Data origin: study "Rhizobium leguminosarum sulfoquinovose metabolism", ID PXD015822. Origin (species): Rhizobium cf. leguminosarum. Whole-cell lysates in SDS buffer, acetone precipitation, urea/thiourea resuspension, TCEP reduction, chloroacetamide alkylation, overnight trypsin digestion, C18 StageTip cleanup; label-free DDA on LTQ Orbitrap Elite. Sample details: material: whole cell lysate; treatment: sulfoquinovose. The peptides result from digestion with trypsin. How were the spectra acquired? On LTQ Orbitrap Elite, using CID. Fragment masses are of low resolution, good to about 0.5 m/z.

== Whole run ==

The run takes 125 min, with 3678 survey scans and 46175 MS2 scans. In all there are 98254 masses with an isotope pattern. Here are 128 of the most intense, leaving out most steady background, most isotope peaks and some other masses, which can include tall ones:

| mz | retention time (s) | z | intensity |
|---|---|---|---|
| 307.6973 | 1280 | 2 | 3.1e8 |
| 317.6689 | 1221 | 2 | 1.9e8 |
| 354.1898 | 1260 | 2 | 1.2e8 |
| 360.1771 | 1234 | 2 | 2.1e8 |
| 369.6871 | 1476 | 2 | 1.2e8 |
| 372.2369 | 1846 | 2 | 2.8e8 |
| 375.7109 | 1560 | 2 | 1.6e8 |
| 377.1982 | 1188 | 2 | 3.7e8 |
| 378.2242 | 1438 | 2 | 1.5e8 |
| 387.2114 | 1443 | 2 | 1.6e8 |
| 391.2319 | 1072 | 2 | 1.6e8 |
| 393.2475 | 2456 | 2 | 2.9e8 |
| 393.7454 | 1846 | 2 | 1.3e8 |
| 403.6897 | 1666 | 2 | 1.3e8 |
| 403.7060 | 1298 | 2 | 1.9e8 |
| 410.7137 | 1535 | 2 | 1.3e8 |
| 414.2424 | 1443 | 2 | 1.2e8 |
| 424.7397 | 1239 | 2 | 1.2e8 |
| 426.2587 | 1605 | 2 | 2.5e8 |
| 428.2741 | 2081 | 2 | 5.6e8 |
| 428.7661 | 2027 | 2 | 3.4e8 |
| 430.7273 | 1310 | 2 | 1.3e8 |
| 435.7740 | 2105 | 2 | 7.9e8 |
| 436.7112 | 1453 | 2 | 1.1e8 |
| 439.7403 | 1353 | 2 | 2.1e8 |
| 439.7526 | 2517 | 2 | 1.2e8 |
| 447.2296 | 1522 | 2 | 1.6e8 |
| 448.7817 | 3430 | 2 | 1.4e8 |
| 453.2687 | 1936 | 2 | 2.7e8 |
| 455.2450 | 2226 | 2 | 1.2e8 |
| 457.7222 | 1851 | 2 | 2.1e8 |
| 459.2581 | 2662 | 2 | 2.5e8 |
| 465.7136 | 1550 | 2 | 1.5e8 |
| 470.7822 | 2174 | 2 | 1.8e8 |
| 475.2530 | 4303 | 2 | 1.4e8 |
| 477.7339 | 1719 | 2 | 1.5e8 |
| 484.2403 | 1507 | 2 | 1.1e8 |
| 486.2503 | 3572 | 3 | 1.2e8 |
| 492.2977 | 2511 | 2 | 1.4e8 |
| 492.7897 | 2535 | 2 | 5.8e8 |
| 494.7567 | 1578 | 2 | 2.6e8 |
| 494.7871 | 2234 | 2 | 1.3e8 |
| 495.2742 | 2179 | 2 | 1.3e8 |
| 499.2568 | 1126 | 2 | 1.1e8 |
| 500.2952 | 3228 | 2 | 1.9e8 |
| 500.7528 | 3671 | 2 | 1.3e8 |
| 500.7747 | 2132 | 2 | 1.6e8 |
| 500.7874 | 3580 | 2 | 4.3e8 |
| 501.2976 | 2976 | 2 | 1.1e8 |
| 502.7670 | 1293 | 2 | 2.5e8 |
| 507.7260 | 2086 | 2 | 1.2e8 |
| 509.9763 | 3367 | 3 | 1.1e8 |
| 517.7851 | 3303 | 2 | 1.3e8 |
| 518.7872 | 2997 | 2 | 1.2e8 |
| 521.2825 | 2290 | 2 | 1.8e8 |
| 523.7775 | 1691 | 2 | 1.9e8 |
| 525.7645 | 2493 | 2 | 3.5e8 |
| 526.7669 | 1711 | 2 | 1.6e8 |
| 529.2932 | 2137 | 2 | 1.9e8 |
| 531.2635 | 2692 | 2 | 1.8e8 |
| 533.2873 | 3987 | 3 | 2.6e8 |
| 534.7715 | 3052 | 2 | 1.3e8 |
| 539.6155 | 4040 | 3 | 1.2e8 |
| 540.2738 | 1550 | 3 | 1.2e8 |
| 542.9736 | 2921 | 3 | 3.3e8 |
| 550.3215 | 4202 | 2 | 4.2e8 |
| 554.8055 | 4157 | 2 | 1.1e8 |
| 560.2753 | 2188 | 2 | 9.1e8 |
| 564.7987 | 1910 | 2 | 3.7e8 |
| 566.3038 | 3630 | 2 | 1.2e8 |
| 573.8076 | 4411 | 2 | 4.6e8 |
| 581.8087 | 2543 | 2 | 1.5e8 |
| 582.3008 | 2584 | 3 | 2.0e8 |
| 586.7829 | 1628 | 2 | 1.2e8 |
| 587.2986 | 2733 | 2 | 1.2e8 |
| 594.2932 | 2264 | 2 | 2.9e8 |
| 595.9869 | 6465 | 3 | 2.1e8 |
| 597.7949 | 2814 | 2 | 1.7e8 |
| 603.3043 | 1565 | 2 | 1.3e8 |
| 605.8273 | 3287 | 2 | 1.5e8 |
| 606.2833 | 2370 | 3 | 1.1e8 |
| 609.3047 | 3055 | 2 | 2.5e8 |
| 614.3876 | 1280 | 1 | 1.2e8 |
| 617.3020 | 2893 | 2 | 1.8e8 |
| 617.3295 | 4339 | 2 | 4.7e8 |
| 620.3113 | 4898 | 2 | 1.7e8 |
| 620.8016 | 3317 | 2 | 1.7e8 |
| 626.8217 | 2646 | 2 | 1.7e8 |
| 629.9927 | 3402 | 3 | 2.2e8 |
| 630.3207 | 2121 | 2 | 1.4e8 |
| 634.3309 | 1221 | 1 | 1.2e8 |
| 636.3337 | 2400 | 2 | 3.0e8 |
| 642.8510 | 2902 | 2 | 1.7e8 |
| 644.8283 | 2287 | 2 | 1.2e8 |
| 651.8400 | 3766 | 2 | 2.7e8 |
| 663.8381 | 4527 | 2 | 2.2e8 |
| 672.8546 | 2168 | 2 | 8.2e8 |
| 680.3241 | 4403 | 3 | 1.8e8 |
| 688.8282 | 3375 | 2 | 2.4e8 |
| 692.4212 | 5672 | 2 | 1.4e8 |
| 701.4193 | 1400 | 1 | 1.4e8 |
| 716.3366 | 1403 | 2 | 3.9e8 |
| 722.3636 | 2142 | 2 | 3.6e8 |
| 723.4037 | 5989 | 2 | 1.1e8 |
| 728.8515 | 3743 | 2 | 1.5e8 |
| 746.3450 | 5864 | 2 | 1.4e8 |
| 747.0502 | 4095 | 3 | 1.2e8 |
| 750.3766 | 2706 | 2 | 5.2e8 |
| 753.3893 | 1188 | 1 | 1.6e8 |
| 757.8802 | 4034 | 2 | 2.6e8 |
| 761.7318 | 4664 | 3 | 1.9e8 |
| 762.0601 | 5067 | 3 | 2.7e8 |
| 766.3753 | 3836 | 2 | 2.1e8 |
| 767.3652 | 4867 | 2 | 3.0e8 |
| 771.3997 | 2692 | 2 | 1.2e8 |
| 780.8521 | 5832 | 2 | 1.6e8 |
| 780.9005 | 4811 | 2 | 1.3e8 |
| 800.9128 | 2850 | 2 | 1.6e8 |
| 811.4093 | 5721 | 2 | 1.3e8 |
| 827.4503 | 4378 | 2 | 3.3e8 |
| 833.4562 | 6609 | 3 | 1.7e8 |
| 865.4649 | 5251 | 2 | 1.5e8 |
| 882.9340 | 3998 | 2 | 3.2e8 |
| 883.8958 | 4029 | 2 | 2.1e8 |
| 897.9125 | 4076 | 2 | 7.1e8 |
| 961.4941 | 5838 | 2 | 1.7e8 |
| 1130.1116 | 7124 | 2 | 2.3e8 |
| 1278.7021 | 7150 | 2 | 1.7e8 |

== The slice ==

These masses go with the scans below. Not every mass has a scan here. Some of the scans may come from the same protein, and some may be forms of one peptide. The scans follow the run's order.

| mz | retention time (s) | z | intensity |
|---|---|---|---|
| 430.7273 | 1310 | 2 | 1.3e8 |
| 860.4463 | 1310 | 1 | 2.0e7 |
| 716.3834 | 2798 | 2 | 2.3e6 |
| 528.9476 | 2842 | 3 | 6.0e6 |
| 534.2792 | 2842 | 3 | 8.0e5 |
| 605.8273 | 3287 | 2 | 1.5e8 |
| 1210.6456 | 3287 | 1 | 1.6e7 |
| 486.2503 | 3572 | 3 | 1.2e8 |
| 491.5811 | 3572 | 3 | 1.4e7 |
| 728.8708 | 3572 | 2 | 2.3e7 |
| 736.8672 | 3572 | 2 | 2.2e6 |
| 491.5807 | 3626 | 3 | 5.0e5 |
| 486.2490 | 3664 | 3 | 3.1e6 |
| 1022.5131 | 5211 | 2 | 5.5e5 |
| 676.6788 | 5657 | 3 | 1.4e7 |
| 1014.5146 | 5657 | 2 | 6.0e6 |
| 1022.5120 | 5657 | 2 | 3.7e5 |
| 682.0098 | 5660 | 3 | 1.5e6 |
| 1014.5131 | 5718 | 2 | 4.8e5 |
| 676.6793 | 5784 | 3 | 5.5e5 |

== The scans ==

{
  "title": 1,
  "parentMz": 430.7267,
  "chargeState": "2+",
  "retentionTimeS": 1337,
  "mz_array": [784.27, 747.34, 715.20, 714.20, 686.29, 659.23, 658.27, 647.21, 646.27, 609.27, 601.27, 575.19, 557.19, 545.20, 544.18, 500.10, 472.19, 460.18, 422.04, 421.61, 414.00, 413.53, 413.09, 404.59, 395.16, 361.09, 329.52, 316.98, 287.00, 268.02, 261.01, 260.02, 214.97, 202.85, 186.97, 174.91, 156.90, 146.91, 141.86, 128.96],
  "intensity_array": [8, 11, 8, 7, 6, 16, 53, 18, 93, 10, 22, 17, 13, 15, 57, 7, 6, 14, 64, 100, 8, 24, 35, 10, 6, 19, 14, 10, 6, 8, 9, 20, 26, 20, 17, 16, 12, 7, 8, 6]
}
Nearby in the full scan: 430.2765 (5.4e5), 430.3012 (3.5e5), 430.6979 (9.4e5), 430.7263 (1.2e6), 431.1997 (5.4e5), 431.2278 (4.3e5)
Labelled peaks:
- 174.91: y1
- 361.09: y3
- 460.18: y4
- 575.19: y5
- 646.27: y6
- 747.34: y7
- 214.97: b2
- 500.10: b5
- 557.19: b6
- 686.29: b7
- 287.00: y2-NH3
- 268.02: b3-H2O
- 186.97: a2
- 472.19: a5
- 658.27: a7
- 421.61: prec-H2O++
- 647.21: y6 iso1
First choice: LTADVGER (almost certain, 99%)

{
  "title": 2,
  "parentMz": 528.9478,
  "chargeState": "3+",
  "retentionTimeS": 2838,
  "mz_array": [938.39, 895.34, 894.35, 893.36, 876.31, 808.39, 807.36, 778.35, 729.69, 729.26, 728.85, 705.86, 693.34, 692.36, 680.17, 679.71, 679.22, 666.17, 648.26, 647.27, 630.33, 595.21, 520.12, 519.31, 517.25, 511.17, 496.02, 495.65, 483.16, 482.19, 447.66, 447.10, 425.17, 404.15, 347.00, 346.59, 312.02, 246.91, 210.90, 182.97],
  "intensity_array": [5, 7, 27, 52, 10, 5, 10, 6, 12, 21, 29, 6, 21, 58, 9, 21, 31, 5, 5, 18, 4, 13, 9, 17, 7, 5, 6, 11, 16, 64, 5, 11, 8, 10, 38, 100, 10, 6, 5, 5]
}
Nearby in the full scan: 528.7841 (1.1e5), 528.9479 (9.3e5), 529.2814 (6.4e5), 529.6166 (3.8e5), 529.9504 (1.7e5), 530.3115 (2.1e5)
Labelled peaks:
- 312.02: y2
- 425.17: y3
- 482.19: y4
- 595.21: y5
- 692.36: y6
- 346.59: y6++
- 807.36: y7
- 404.15: y7++
- 938.39: y8
- 679.22: y12++
- 728.85: y13++
- 519.31: b5
- 647.27: b6
- 778.35: b7
- 893.36: b8
- 447.10: b8++
- 495.65: b9++
- 705.86: b13++
- 630.33: b6-NH3
- 876.31: b8-NH3
- 483.16: y4 iso1
- 648.26: b6 iso1
- 693.34: y6 iso1
- 808.39: y7 iso1
- 894.35: b8 iso1
First choice: KVSGFQMDPLGIHR (almost certain, 99%)

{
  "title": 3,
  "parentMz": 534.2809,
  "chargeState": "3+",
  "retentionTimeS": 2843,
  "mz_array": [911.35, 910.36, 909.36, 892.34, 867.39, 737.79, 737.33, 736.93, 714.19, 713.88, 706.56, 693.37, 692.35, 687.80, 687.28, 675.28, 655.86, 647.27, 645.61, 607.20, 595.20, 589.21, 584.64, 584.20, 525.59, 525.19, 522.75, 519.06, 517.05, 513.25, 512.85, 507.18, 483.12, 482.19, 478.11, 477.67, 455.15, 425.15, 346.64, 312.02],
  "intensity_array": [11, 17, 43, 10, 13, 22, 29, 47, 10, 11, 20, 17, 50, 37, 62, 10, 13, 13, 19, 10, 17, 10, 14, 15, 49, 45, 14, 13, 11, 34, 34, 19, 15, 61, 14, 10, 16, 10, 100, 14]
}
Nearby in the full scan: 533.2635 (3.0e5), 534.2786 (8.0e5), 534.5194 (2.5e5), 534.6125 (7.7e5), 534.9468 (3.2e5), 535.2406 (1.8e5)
Against scan 2, the neutral mass is about 16.00 Da heavier. The peaks in common include that scan's b6, y2, y3, y4, y5, y6 and y6++. Moved by the same mass, divided by the ion's charge: that scan's b8 to 909.36, b8++ to 455.15, b13++ to 713.88, y12++ to 687.28, y13++ to 736.93.
Labelled peaks:
- 312.02: y2
- 425.15: y3
- 482.19: y4
- 595.20: y5
- 692.35: y6
- 346.64: y6++
- 477.67: y8++
- 687.28: y12++
- 736.93: y13++
- 647.27: b6
- 909.36: b8
- 455.15: b8++
- 589.21: b11++
- 713.88: b13++
- 675.28: y6-NH3
- 483.12: y4 iso1
- 693.37: y6 iso1
- 910.36: b8 iso1
First choice: KVSGFQM(ox)DPLGIHR (almost certain, 99%)

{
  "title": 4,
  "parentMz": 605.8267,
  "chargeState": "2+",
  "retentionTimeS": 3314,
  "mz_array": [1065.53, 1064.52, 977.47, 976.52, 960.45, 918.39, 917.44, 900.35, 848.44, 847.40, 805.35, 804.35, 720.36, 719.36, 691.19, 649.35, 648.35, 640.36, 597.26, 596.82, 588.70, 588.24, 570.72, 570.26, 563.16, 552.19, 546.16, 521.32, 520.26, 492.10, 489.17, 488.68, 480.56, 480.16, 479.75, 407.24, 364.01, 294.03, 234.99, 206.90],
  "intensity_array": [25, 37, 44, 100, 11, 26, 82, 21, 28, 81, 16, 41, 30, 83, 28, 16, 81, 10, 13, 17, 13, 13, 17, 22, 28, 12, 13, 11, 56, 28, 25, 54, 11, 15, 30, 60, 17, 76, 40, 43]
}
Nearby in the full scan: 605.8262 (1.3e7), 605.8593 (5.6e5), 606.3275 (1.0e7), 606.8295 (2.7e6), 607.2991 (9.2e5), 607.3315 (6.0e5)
Labelled peaks:
- 294.03: y2
- 407.24: y3
- 520.26: y4
- 648.35: y5
- 719.36: y6
- 847.40: y7
- 976.52: y8
- 488.68: y8++
- 570.26: y9++
- 234.99: b2
- 364.01: b3
- 492.10: b4
- 563.16: b5
- 691.19: b6
- 804.35: b7
- 917.44: b8
- 1064.52: b9
- 546.16: b5-NH3
- 900.35: b8-NH3
- 206.90: a2
- 596.82: prec-H2O++
- 521.32: y4 iso1
- 649.35: y5 iso1
- 720.36: y6 iso1
- 805.35: b7 iso1
- 848.44: y7 iso1
- 918.39: b8 iso1
- 977.47: y8 iso1
- 1065.53: b9 iso1
First choice: AYEQAQLIFK (almost certain, 99%)

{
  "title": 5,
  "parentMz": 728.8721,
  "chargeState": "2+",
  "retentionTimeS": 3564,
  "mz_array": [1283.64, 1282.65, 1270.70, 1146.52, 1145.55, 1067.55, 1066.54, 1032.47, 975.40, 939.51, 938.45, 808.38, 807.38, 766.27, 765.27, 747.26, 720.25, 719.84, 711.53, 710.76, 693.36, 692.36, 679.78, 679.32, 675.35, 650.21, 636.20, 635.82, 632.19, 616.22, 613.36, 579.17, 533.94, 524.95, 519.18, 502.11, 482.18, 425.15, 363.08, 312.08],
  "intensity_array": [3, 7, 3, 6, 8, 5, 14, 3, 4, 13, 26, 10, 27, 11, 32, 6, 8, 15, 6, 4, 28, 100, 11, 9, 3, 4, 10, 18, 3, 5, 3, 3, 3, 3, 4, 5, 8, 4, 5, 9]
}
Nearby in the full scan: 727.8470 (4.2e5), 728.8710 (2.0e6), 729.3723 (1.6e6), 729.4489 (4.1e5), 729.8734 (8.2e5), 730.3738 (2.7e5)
Relative to scan 2, this peptide measures about 128.09 Da lighter. Shared peaks include that scan's y2, y3, y4, y6, y7 and y8. Moved by the same mass: scan 2's b6 to 519.18 (b5 here), b7 to 650.21 (b6 here), b8 to 765.27 (b7 here).
Labelled peaks:
- 312.08: y2
- 425.15: y3
- 482.18: y4
- 692.36: y6
- 807.38: y7
- 938.45: y8
- 1066.54: y9
- 533.94: y9++
- 1270.70: y11
- 635.82: y11++
- 679.78: y12++
- 519.18: b5
- 650.21: b6
- 765.27: b7
- 975.40: b9
- 1032.47: b10
- 1145.55: b11
- 1282.65: b12
- 675.35: y6-NH3
- 502.11: b5-NH3
- 632.19: b6-H2O
- 747.26: b7-H2O
- 363.08: a4
- 719.84: prec-H2O++
- 693.36: y6 iso1
- 766.27: b7 iso1
- 808.38: y7 iso1
- 939.51: y8 iso1
- 1067.55: y9 iso1
- 1146.52: b11 iso1
- 1283.64: b12 iso1
First choice: VSGFQMDPLGIHR (almost certain, 99%)

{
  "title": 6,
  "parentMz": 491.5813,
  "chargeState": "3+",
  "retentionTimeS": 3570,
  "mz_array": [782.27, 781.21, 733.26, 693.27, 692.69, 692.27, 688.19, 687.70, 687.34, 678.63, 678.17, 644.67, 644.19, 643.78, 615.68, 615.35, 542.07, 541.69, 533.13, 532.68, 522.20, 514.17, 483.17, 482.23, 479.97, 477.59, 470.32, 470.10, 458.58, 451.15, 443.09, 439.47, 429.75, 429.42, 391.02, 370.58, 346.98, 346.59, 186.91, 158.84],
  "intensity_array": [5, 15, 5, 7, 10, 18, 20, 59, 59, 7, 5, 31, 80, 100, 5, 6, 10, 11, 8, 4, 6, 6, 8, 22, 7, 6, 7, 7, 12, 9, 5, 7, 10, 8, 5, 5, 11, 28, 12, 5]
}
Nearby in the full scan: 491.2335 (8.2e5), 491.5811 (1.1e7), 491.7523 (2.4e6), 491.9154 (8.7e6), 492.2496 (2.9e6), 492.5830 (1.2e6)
Against scan 5, this peptide measures about 15.99 Da heavier. Shared peaks include scan 5's y4 and y6. Shifted by that mass, divided by the ion's charge: scan 5's b7 to 781.21, y9++ to 541.69, y11++ to 643.78, y12++ to 687.70.
Labelled peaks:
- 482.23: y4
- 692.27: y6
- 346.59: y6++
- 477.59: y8++
- 541.69: y9++
- 615.35: y10++
- 643.78: y11++
- 429.75: y11+++
- 687.70: y12++
- 458.58: y12+++
- 186.91: b2
- 781.21: b7
- 533.13: y9-NH3++ or y9-H2O++
- 483.17: y4 iso1
- 782.27: b7 iso1
First choice: VSGFQM(ox)DPLGIHR (almost certain, 99%)

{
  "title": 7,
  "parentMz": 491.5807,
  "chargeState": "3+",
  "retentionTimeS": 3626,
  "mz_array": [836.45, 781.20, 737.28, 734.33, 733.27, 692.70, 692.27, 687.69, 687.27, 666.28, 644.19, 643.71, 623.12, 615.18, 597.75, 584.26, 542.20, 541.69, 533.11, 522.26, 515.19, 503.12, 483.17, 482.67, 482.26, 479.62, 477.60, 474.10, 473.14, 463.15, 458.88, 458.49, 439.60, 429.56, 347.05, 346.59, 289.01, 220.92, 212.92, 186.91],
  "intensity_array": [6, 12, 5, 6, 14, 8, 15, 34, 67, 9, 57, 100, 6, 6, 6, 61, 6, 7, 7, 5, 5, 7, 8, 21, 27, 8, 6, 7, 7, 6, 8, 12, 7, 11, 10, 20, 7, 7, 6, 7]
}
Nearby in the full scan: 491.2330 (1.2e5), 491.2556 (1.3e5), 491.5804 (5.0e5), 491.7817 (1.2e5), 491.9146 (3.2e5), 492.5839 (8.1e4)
The same precursor as scan 6. Shared peaks include scan 6's y4, y6, y6++, y9++, y11++, y11+++, y12++ and y12+++.
Labelled peaks:
- 482.26: y4
- 692.27: y6
- 346.59: y6++
- 541.69: y9++
- 643.71: y11++
- 429.56: y11+++
- 687.27: y12++
- 458.49: y12+++
- 666.28: b6
- 781.20: b7
- 439.60: b8++
First choice: VSGFQM(ox)DPLGIHR (almost certain, 99%)

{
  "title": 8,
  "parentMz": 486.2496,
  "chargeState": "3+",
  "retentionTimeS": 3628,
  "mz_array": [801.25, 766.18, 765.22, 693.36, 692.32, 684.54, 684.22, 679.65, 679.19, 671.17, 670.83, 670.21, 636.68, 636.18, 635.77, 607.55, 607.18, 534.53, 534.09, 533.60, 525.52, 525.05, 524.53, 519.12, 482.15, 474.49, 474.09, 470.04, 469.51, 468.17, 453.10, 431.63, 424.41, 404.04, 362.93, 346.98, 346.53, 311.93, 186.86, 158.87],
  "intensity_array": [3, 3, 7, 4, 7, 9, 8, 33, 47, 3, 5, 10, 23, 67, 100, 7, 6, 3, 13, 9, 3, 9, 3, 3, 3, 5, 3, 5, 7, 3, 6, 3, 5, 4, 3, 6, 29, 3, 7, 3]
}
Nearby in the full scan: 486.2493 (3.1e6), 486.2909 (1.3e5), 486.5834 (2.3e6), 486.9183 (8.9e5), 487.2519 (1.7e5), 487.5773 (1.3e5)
The same neutral mass as scan 5, at another charge. The peaks in common include scan 5's b5, b7, y4, y6, y9++ and y11++.
Labelled peaks:
- 482.15: y4
- 692.32: y6
- 346.53: y6++
- 534.09: y9++
- 607.18: y10++
- 635.77: y11++
- 679.19: y12++
- 519.12: b5
- 765.22: b7
- 431.63: b8++
- 670.21: y12-H2O++
- 525.05: y9-H2O++ or y9-NH3++
- 766.18: b7 iso1
First choice: VSGFQMDPLGIHR (almost certain, 99%)

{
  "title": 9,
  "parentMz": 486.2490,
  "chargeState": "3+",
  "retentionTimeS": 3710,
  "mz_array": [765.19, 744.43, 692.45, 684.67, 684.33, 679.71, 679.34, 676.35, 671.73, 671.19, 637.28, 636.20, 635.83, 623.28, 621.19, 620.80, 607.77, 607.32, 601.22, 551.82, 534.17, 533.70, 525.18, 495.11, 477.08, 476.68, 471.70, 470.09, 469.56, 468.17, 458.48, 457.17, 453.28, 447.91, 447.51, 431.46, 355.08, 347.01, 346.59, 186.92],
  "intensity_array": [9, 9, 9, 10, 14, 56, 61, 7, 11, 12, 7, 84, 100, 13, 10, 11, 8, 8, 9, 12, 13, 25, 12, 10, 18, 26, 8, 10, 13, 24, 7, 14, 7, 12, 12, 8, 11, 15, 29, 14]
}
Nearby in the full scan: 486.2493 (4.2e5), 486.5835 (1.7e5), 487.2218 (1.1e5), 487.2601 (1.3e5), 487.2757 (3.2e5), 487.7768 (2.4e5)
Same precursor as scan 8. Recurring here: that scan's b7, y6, y6++, y9++, y10++, y11++ and y12++.
Labelled peaks:
- 692.45: y6
- 346.59: y6++
- 470.09: y8++
- 533.70: y9++
- 607.32: y10++
- 635.83: y11++
- 679.34: y12++
- 453.28: y12+++
- 186.92: b2
- 765.19: b7
First choice: VSGFQMDPLGIHR (almost certain, 99%)

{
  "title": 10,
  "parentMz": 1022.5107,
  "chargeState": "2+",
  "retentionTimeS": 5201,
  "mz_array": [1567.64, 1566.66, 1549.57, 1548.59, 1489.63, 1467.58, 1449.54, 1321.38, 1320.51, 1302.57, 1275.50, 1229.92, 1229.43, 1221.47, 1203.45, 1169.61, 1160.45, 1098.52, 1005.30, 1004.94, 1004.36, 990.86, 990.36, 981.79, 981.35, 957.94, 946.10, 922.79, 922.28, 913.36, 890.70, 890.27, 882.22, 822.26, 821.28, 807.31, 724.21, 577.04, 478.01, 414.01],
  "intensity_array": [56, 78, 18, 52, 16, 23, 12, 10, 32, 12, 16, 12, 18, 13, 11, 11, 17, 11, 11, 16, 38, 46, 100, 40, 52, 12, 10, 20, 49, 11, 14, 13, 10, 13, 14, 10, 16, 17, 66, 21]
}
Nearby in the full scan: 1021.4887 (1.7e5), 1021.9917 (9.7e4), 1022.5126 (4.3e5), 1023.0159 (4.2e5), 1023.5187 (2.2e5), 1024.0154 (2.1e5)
Labelled peaks:
- 478.01: y4
- 577.04: y5
- 724.21: y6
- 1160.45: y10
- 1275.50: y11
- 1489.63: y13
- 922.28: y16++
- 957.94: y17++
- 1221.47: b11
- 1320.51: b12
- 1467.58: b13
- 1566.66: b14
- 913.36: y16-H2O++
- 1203.45: b11-H2O
- 1302.57: b12-H2O
- 1449.54: b13-H2O
- 1548.59: b14-H2O
- 1321.38: b12 iso1
- 1549.57: b14-H2O iso1
- 1567.64: b14 iso1
First choice: EAPWATIDHSLVFVPM(ox)SK (about even, 50%) / EAPWATLDHSLVFVPM(ox)SK (about even, 50%)
The I/L forms fit the peaks equally well.

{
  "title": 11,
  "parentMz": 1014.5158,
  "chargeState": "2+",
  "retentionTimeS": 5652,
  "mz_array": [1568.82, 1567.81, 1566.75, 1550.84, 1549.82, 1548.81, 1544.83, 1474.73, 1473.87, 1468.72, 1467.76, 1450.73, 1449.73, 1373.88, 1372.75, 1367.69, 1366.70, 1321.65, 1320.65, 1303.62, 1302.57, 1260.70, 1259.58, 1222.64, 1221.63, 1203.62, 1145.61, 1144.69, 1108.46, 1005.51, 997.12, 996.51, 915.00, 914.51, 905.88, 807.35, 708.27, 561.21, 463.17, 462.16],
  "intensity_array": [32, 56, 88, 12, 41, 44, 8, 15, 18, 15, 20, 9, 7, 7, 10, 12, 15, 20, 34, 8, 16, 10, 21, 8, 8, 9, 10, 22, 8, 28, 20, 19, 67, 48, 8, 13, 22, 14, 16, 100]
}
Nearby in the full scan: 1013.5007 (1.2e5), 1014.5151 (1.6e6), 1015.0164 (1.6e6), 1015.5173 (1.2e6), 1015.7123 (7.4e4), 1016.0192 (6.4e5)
Labelled peaks:
- 462.16: y4
- 561.21: y5
- 708.27: y6
- 807.35: y7
- 1144.69: y10
- 1259.58: y11
- 1372.75: y12
- 1473.87: y13
- 1544.83: y14
- 914.51: y16++
- 1108.46: b10
- 1221.63: b11
- 1320.65: b12
- 1467.76: b13
- 1566.75: b14
- 1203.62: b11-H2O
- 1302.57: b12-H2O
- 1449.73: b13-H2O
- 1548.81: b14-H2O
- 1005.51: prec-H2O++
- 463.17: y4 iso1
- 1145.61: y10 iso1
- 1222.64: b11 iso1
- 1260.70: y11 iso1
- 1303.62: b12-H2O iso1
- 1321.65: b12 iso1
- 1373.88: y12 iso1
- 1468.72: b13 iso1
- 1474.73: y13 iso1
- 1549.82: b14-H2O iso1
- 1567.81: b14 iso1
First choice: EAPWATIDHSLVFVPMSK (about even, 50%) / EAPWATLDHSLVFVPMSK (about even, 50%)
The I/L forms fit the peaks equally well.

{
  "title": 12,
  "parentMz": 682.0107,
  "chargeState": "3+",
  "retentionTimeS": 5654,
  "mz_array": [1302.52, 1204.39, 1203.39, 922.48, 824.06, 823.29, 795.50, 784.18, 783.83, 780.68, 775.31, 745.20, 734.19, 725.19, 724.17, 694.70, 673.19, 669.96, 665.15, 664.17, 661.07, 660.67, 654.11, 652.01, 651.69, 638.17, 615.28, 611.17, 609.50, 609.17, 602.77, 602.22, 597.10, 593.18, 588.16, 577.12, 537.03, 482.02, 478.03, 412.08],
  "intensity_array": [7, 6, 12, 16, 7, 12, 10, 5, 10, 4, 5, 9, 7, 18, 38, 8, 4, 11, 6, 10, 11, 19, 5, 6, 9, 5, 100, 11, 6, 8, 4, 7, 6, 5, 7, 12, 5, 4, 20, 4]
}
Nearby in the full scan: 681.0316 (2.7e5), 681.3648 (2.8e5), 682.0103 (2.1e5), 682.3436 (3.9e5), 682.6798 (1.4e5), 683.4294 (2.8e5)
Labelled peaks:
- 478.03: y4
- 577.12: y5
- 724.17: y6
- 823.29: y7
- 412.08: y7++
- 694.70: y12++
- 745.20: y13++
- 780.68: y14++
- 922.48: y16++
- 615.28: y16+++
- 611.17: b11++
- 660.67: b12++
- 734.19: b13++
- 783.83: b14++
- 537.03: b5-H2O
- 1203.39: b11-H2O
- 602.22: b11-H2O++
- 1302.52: b12-H2O
- 651.69: b12-H2O++
- 725.19: y6 iso1
- 1204.39: b11-H2O iso1
First choice: EAPWATIDHSLVFVPM(ox)SK (about even, 50%) / EAPWATLDHSLVFVPM(ox)SK (about even, 50%)
The I/L forms fit the peaks equally well.

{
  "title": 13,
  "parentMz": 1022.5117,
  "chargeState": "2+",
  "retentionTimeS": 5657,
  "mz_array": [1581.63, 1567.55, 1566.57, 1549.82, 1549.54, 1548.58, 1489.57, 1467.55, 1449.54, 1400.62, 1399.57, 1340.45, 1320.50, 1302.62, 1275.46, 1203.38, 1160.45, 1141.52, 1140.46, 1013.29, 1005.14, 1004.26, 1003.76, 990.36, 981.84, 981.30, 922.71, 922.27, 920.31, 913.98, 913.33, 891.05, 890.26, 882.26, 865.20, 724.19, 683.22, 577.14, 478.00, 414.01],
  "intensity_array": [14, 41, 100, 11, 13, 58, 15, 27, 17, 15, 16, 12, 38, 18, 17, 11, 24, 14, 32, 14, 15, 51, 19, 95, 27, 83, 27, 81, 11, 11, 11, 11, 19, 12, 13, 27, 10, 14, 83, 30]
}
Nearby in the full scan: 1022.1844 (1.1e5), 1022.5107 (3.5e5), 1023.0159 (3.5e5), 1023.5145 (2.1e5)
Labelled peaks:
- 478.00: y4
- 577.14: y5
- 724.19: y6
- 1160.45: y10
- 1275.46: y11
- 1489.57: y13
- 922.27: y16++
- 1320.50: b12
- 1467.55: b13
- 1566.57: b14
- 913.33: y16-H2O++
- 1203.38: b11-H2O
- 1449.54: b13-H2O
- 1548.58: b14-H2O
- 1013.29: prec-H2O++
- 1549.54: b14-H2O iso1
- 1567.55: b14 iso1
First choice: EAPWATIDHSLVFVPM(ox)SK (about even, 45%) / EAPWATLDHSLVFVPM(ox)SK (about even, 45%)
The I/L forms fit the peaks equally well.

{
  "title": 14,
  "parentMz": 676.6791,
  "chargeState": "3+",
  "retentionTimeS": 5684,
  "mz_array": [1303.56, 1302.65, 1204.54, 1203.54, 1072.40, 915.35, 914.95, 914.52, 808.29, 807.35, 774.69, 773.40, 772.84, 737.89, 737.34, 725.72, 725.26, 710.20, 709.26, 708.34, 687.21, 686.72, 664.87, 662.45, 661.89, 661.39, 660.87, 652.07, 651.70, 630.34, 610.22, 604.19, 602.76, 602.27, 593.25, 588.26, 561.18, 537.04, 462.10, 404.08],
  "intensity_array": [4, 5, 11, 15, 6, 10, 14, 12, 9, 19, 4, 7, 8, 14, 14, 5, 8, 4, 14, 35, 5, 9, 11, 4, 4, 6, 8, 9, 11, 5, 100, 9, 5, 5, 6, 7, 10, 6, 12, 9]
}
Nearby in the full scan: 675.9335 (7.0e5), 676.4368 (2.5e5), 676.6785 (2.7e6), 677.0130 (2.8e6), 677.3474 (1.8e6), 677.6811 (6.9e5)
Labelled peaks:
- 462.10: y4
- 561.18: y5
- 708.34: y6
- 807.35: y7
- 404.08: y7++
- 630.34: y11++
- 686.72: y12++
- 737.34: y13++
- 772.84: y14++
- 914.95: y16++
- 610.22: y16+++
- 660.87: b12++
- 537.04: b5-H2O
- 1203.54: b11-H2O
- 602.27: b11-H2O++
- 1302.65: b12-H2O
- 651.70: b12-H2O++
- 725.26: b13-H2O++
- 709.26: y6 iso1
- 808.29: y7 iso1
- 1204.54: b11-H2O iso1
- 1303.56: b12-H2O iso1
First choice: EAPWATIDHSLVFVPMSK (about even, 50%) / EAPWATLDHSLVFVPMSK (about even, 50%)
The I/L forms fit the peaks equally well.

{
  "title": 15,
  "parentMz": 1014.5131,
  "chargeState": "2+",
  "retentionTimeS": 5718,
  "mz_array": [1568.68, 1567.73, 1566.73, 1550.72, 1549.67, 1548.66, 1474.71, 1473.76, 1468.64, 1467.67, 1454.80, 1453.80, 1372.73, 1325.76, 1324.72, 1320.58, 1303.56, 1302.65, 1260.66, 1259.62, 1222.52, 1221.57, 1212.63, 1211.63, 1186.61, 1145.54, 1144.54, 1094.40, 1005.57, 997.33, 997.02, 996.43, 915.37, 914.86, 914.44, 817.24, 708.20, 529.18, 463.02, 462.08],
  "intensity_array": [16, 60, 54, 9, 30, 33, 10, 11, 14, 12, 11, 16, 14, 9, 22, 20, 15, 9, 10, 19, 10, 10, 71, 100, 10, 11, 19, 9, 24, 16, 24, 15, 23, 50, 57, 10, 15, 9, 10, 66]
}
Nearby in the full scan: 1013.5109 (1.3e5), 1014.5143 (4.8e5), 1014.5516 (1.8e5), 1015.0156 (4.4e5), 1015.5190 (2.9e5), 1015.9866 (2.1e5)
Labelled peaks:
- 462.08: y4
- 708.20: y6
- 1144.54: y10
- 1259.62: y11
- 1372.73: y12
- 1473.76: y13
- 914.44: y16++
- 1221.57: b11
- 1320.58: b12
- 1467.67: b13
- 1566.73: b14
- 1302.65: b12-H2O
- 1548.66: b14-H2O
- 1005.57: prec-H2O++
- 463.02: y4 iso1
- 1145.54: y10 iso1
- 1222.52: b11 iso1
- 1260.66: y11 iso1
- 1474.71: y13 iso1
- 1549.67: b14-H2O iso1
- 1567.73: b14 iso1
First choice: EAPWATIDHSLVFVPMSK (about even, 50%) / EAPWATLDHSLVFVPMSK (about even, 50%)
The I/L forms fit the peaks equally well.

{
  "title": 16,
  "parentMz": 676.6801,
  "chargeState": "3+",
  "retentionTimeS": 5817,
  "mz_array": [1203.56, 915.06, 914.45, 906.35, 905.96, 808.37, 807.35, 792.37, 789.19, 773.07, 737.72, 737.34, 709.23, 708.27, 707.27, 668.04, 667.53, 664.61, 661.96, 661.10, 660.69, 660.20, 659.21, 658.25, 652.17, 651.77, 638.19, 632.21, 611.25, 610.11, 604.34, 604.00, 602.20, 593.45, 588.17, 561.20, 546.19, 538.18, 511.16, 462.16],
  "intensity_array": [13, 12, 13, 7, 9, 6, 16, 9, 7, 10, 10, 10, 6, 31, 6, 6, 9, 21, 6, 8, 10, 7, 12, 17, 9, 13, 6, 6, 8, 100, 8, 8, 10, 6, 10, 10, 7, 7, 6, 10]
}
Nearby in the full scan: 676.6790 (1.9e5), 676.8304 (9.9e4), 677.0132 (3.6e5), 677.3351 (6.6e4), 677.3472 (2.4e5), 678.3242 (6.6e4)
Labelled peaks:
- 462.16: y4
- 561.20: y5
- 708.27: y6
- 807.35: y7
- 737.72: y13++
- 773.07: y14++
- 914.45: y16++
- 610.11: y16+++
- 511.16: b9++
- 660.69: b12++
- 638.19: b6-H2O
- 1203.56: b11-H2O
- 602.20: b11-H2O++
- 651.77: b12-H2O++
- 709.23: y6 iso1
- 808.37: y7 iso1
First choice: EAPWATIDHSLVFVPMSK (about even, 45%) / EAPWATLDHSLVFVPMSK (about even, 45%)
The I/L forms fit the peaks equally well.

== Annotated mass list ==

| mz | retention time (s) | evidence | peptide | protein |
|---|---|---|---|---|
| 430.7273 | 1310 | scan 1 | LTADVGER | ABC transporter substrate-binding protein (A0A7Y2RB59) |
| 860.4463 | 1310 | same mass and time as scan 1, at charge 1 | LTADVGER | ABC transporter substrate-binding protein (A0A7Y2RB59) |
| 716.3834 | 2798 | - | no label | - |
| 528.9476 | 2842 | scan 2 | KVSGFQMDPLGIHR | ABC transporter substrate-binding protein (A0A7Y2RB59) |
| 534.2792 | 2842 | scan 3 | KVSGFQM(ox)DPLGIHR | ABC transporter substrate-binding protein (A0A7Y2RB59) |
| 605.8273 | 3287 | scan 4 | AYEQAQLIFK | ABC transporter substrate-binding protein (A0A7Y2RB59) |
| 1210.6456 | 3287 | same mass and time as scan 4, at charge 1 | AYEQAQLIFK | ABC transporter substrate-binding protein (A0A7Y2RB59) |
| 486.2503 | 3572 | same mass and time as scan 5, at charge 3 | VSGFQMDPLGIHR | ABC transporter substrate-binding protein (A0A7Y2RB59) |
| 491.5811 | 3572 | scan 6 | VSGFQM(ox)DPLGIHR | ABC transporter substrate-binding protein (A0A7Y2RB59) |
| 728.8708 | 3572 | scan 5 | VSGFQMDPLGIHR | ABC transporter substrate-binding protein (A0A7Y2RB59) |
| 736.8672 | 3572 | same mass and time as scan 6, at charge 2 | VSGFQM(ox)DPLGIHR | ABC transporter substrate-binding protein (A0A7Y2RB59) |
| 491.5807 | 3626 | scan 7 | VSGFQM(ox)DPLGIHR | ABC transporter substrate-binding protein (A0A7Y2RB59) |
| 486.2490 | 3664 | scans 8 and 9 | VSGFQMDPLGIHR | ABC transporter substrate-binding protein (A0A7Y2RB59) |
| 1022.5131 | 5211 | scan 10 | EAPWATIDHSLVFVPM(ox)SK (I or L uncertain) | ABC transporter substrate-binding protein (A0A7Y2RB59) |
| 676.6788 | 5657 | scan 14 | EAPWATIDHSLVFVPMSK (I or L uncertain) | ABC transporter substrate-binding protein (A0A7Y2RB59) |
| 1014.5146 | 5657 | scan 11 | EAPWATIDHSLVFVPMSK (I or L uncertain) | ABC transporter substrate-binding protein (A0A7Y2RB59) |
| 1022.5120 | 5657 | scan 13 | EAPWATIDHSLVFVPM(ox)SK (I or L uncertain) | ABC transporter substrate-binding protein (A0A7Y2RB59) |
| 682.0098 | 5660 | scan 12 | EAPWATIDHSLVFVPM(ox)SK (I or L uncertain) | ABC transporter substrate-binding protein (A0A7Y2RB59) |
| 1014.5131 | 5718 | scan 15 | EAPWATIDHSLVFVPMSK (I or L uncertain) | ABC transporter substrate-binding protein (A0A7Y2RB59) |
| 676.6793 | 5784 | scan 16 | EAPWATIDHSLVFVPMSK (I or L uncertain) | ABC transporter substrate-binding protein (A0A7Y2RB59) |

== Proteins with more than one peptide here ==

- Scans 1, 2, 3, 4, 5, 6, 7, 8, 9, 10, 11, 12, 13, 14, 15 and 16: 5 peptides of ABC transporter substrate-binding protein (HLI17_30835, A0A7Y2RB59, Rhizobium laguerreae). These scans cover residues 471-478, 481-490 and 492-523 of its 531 residues.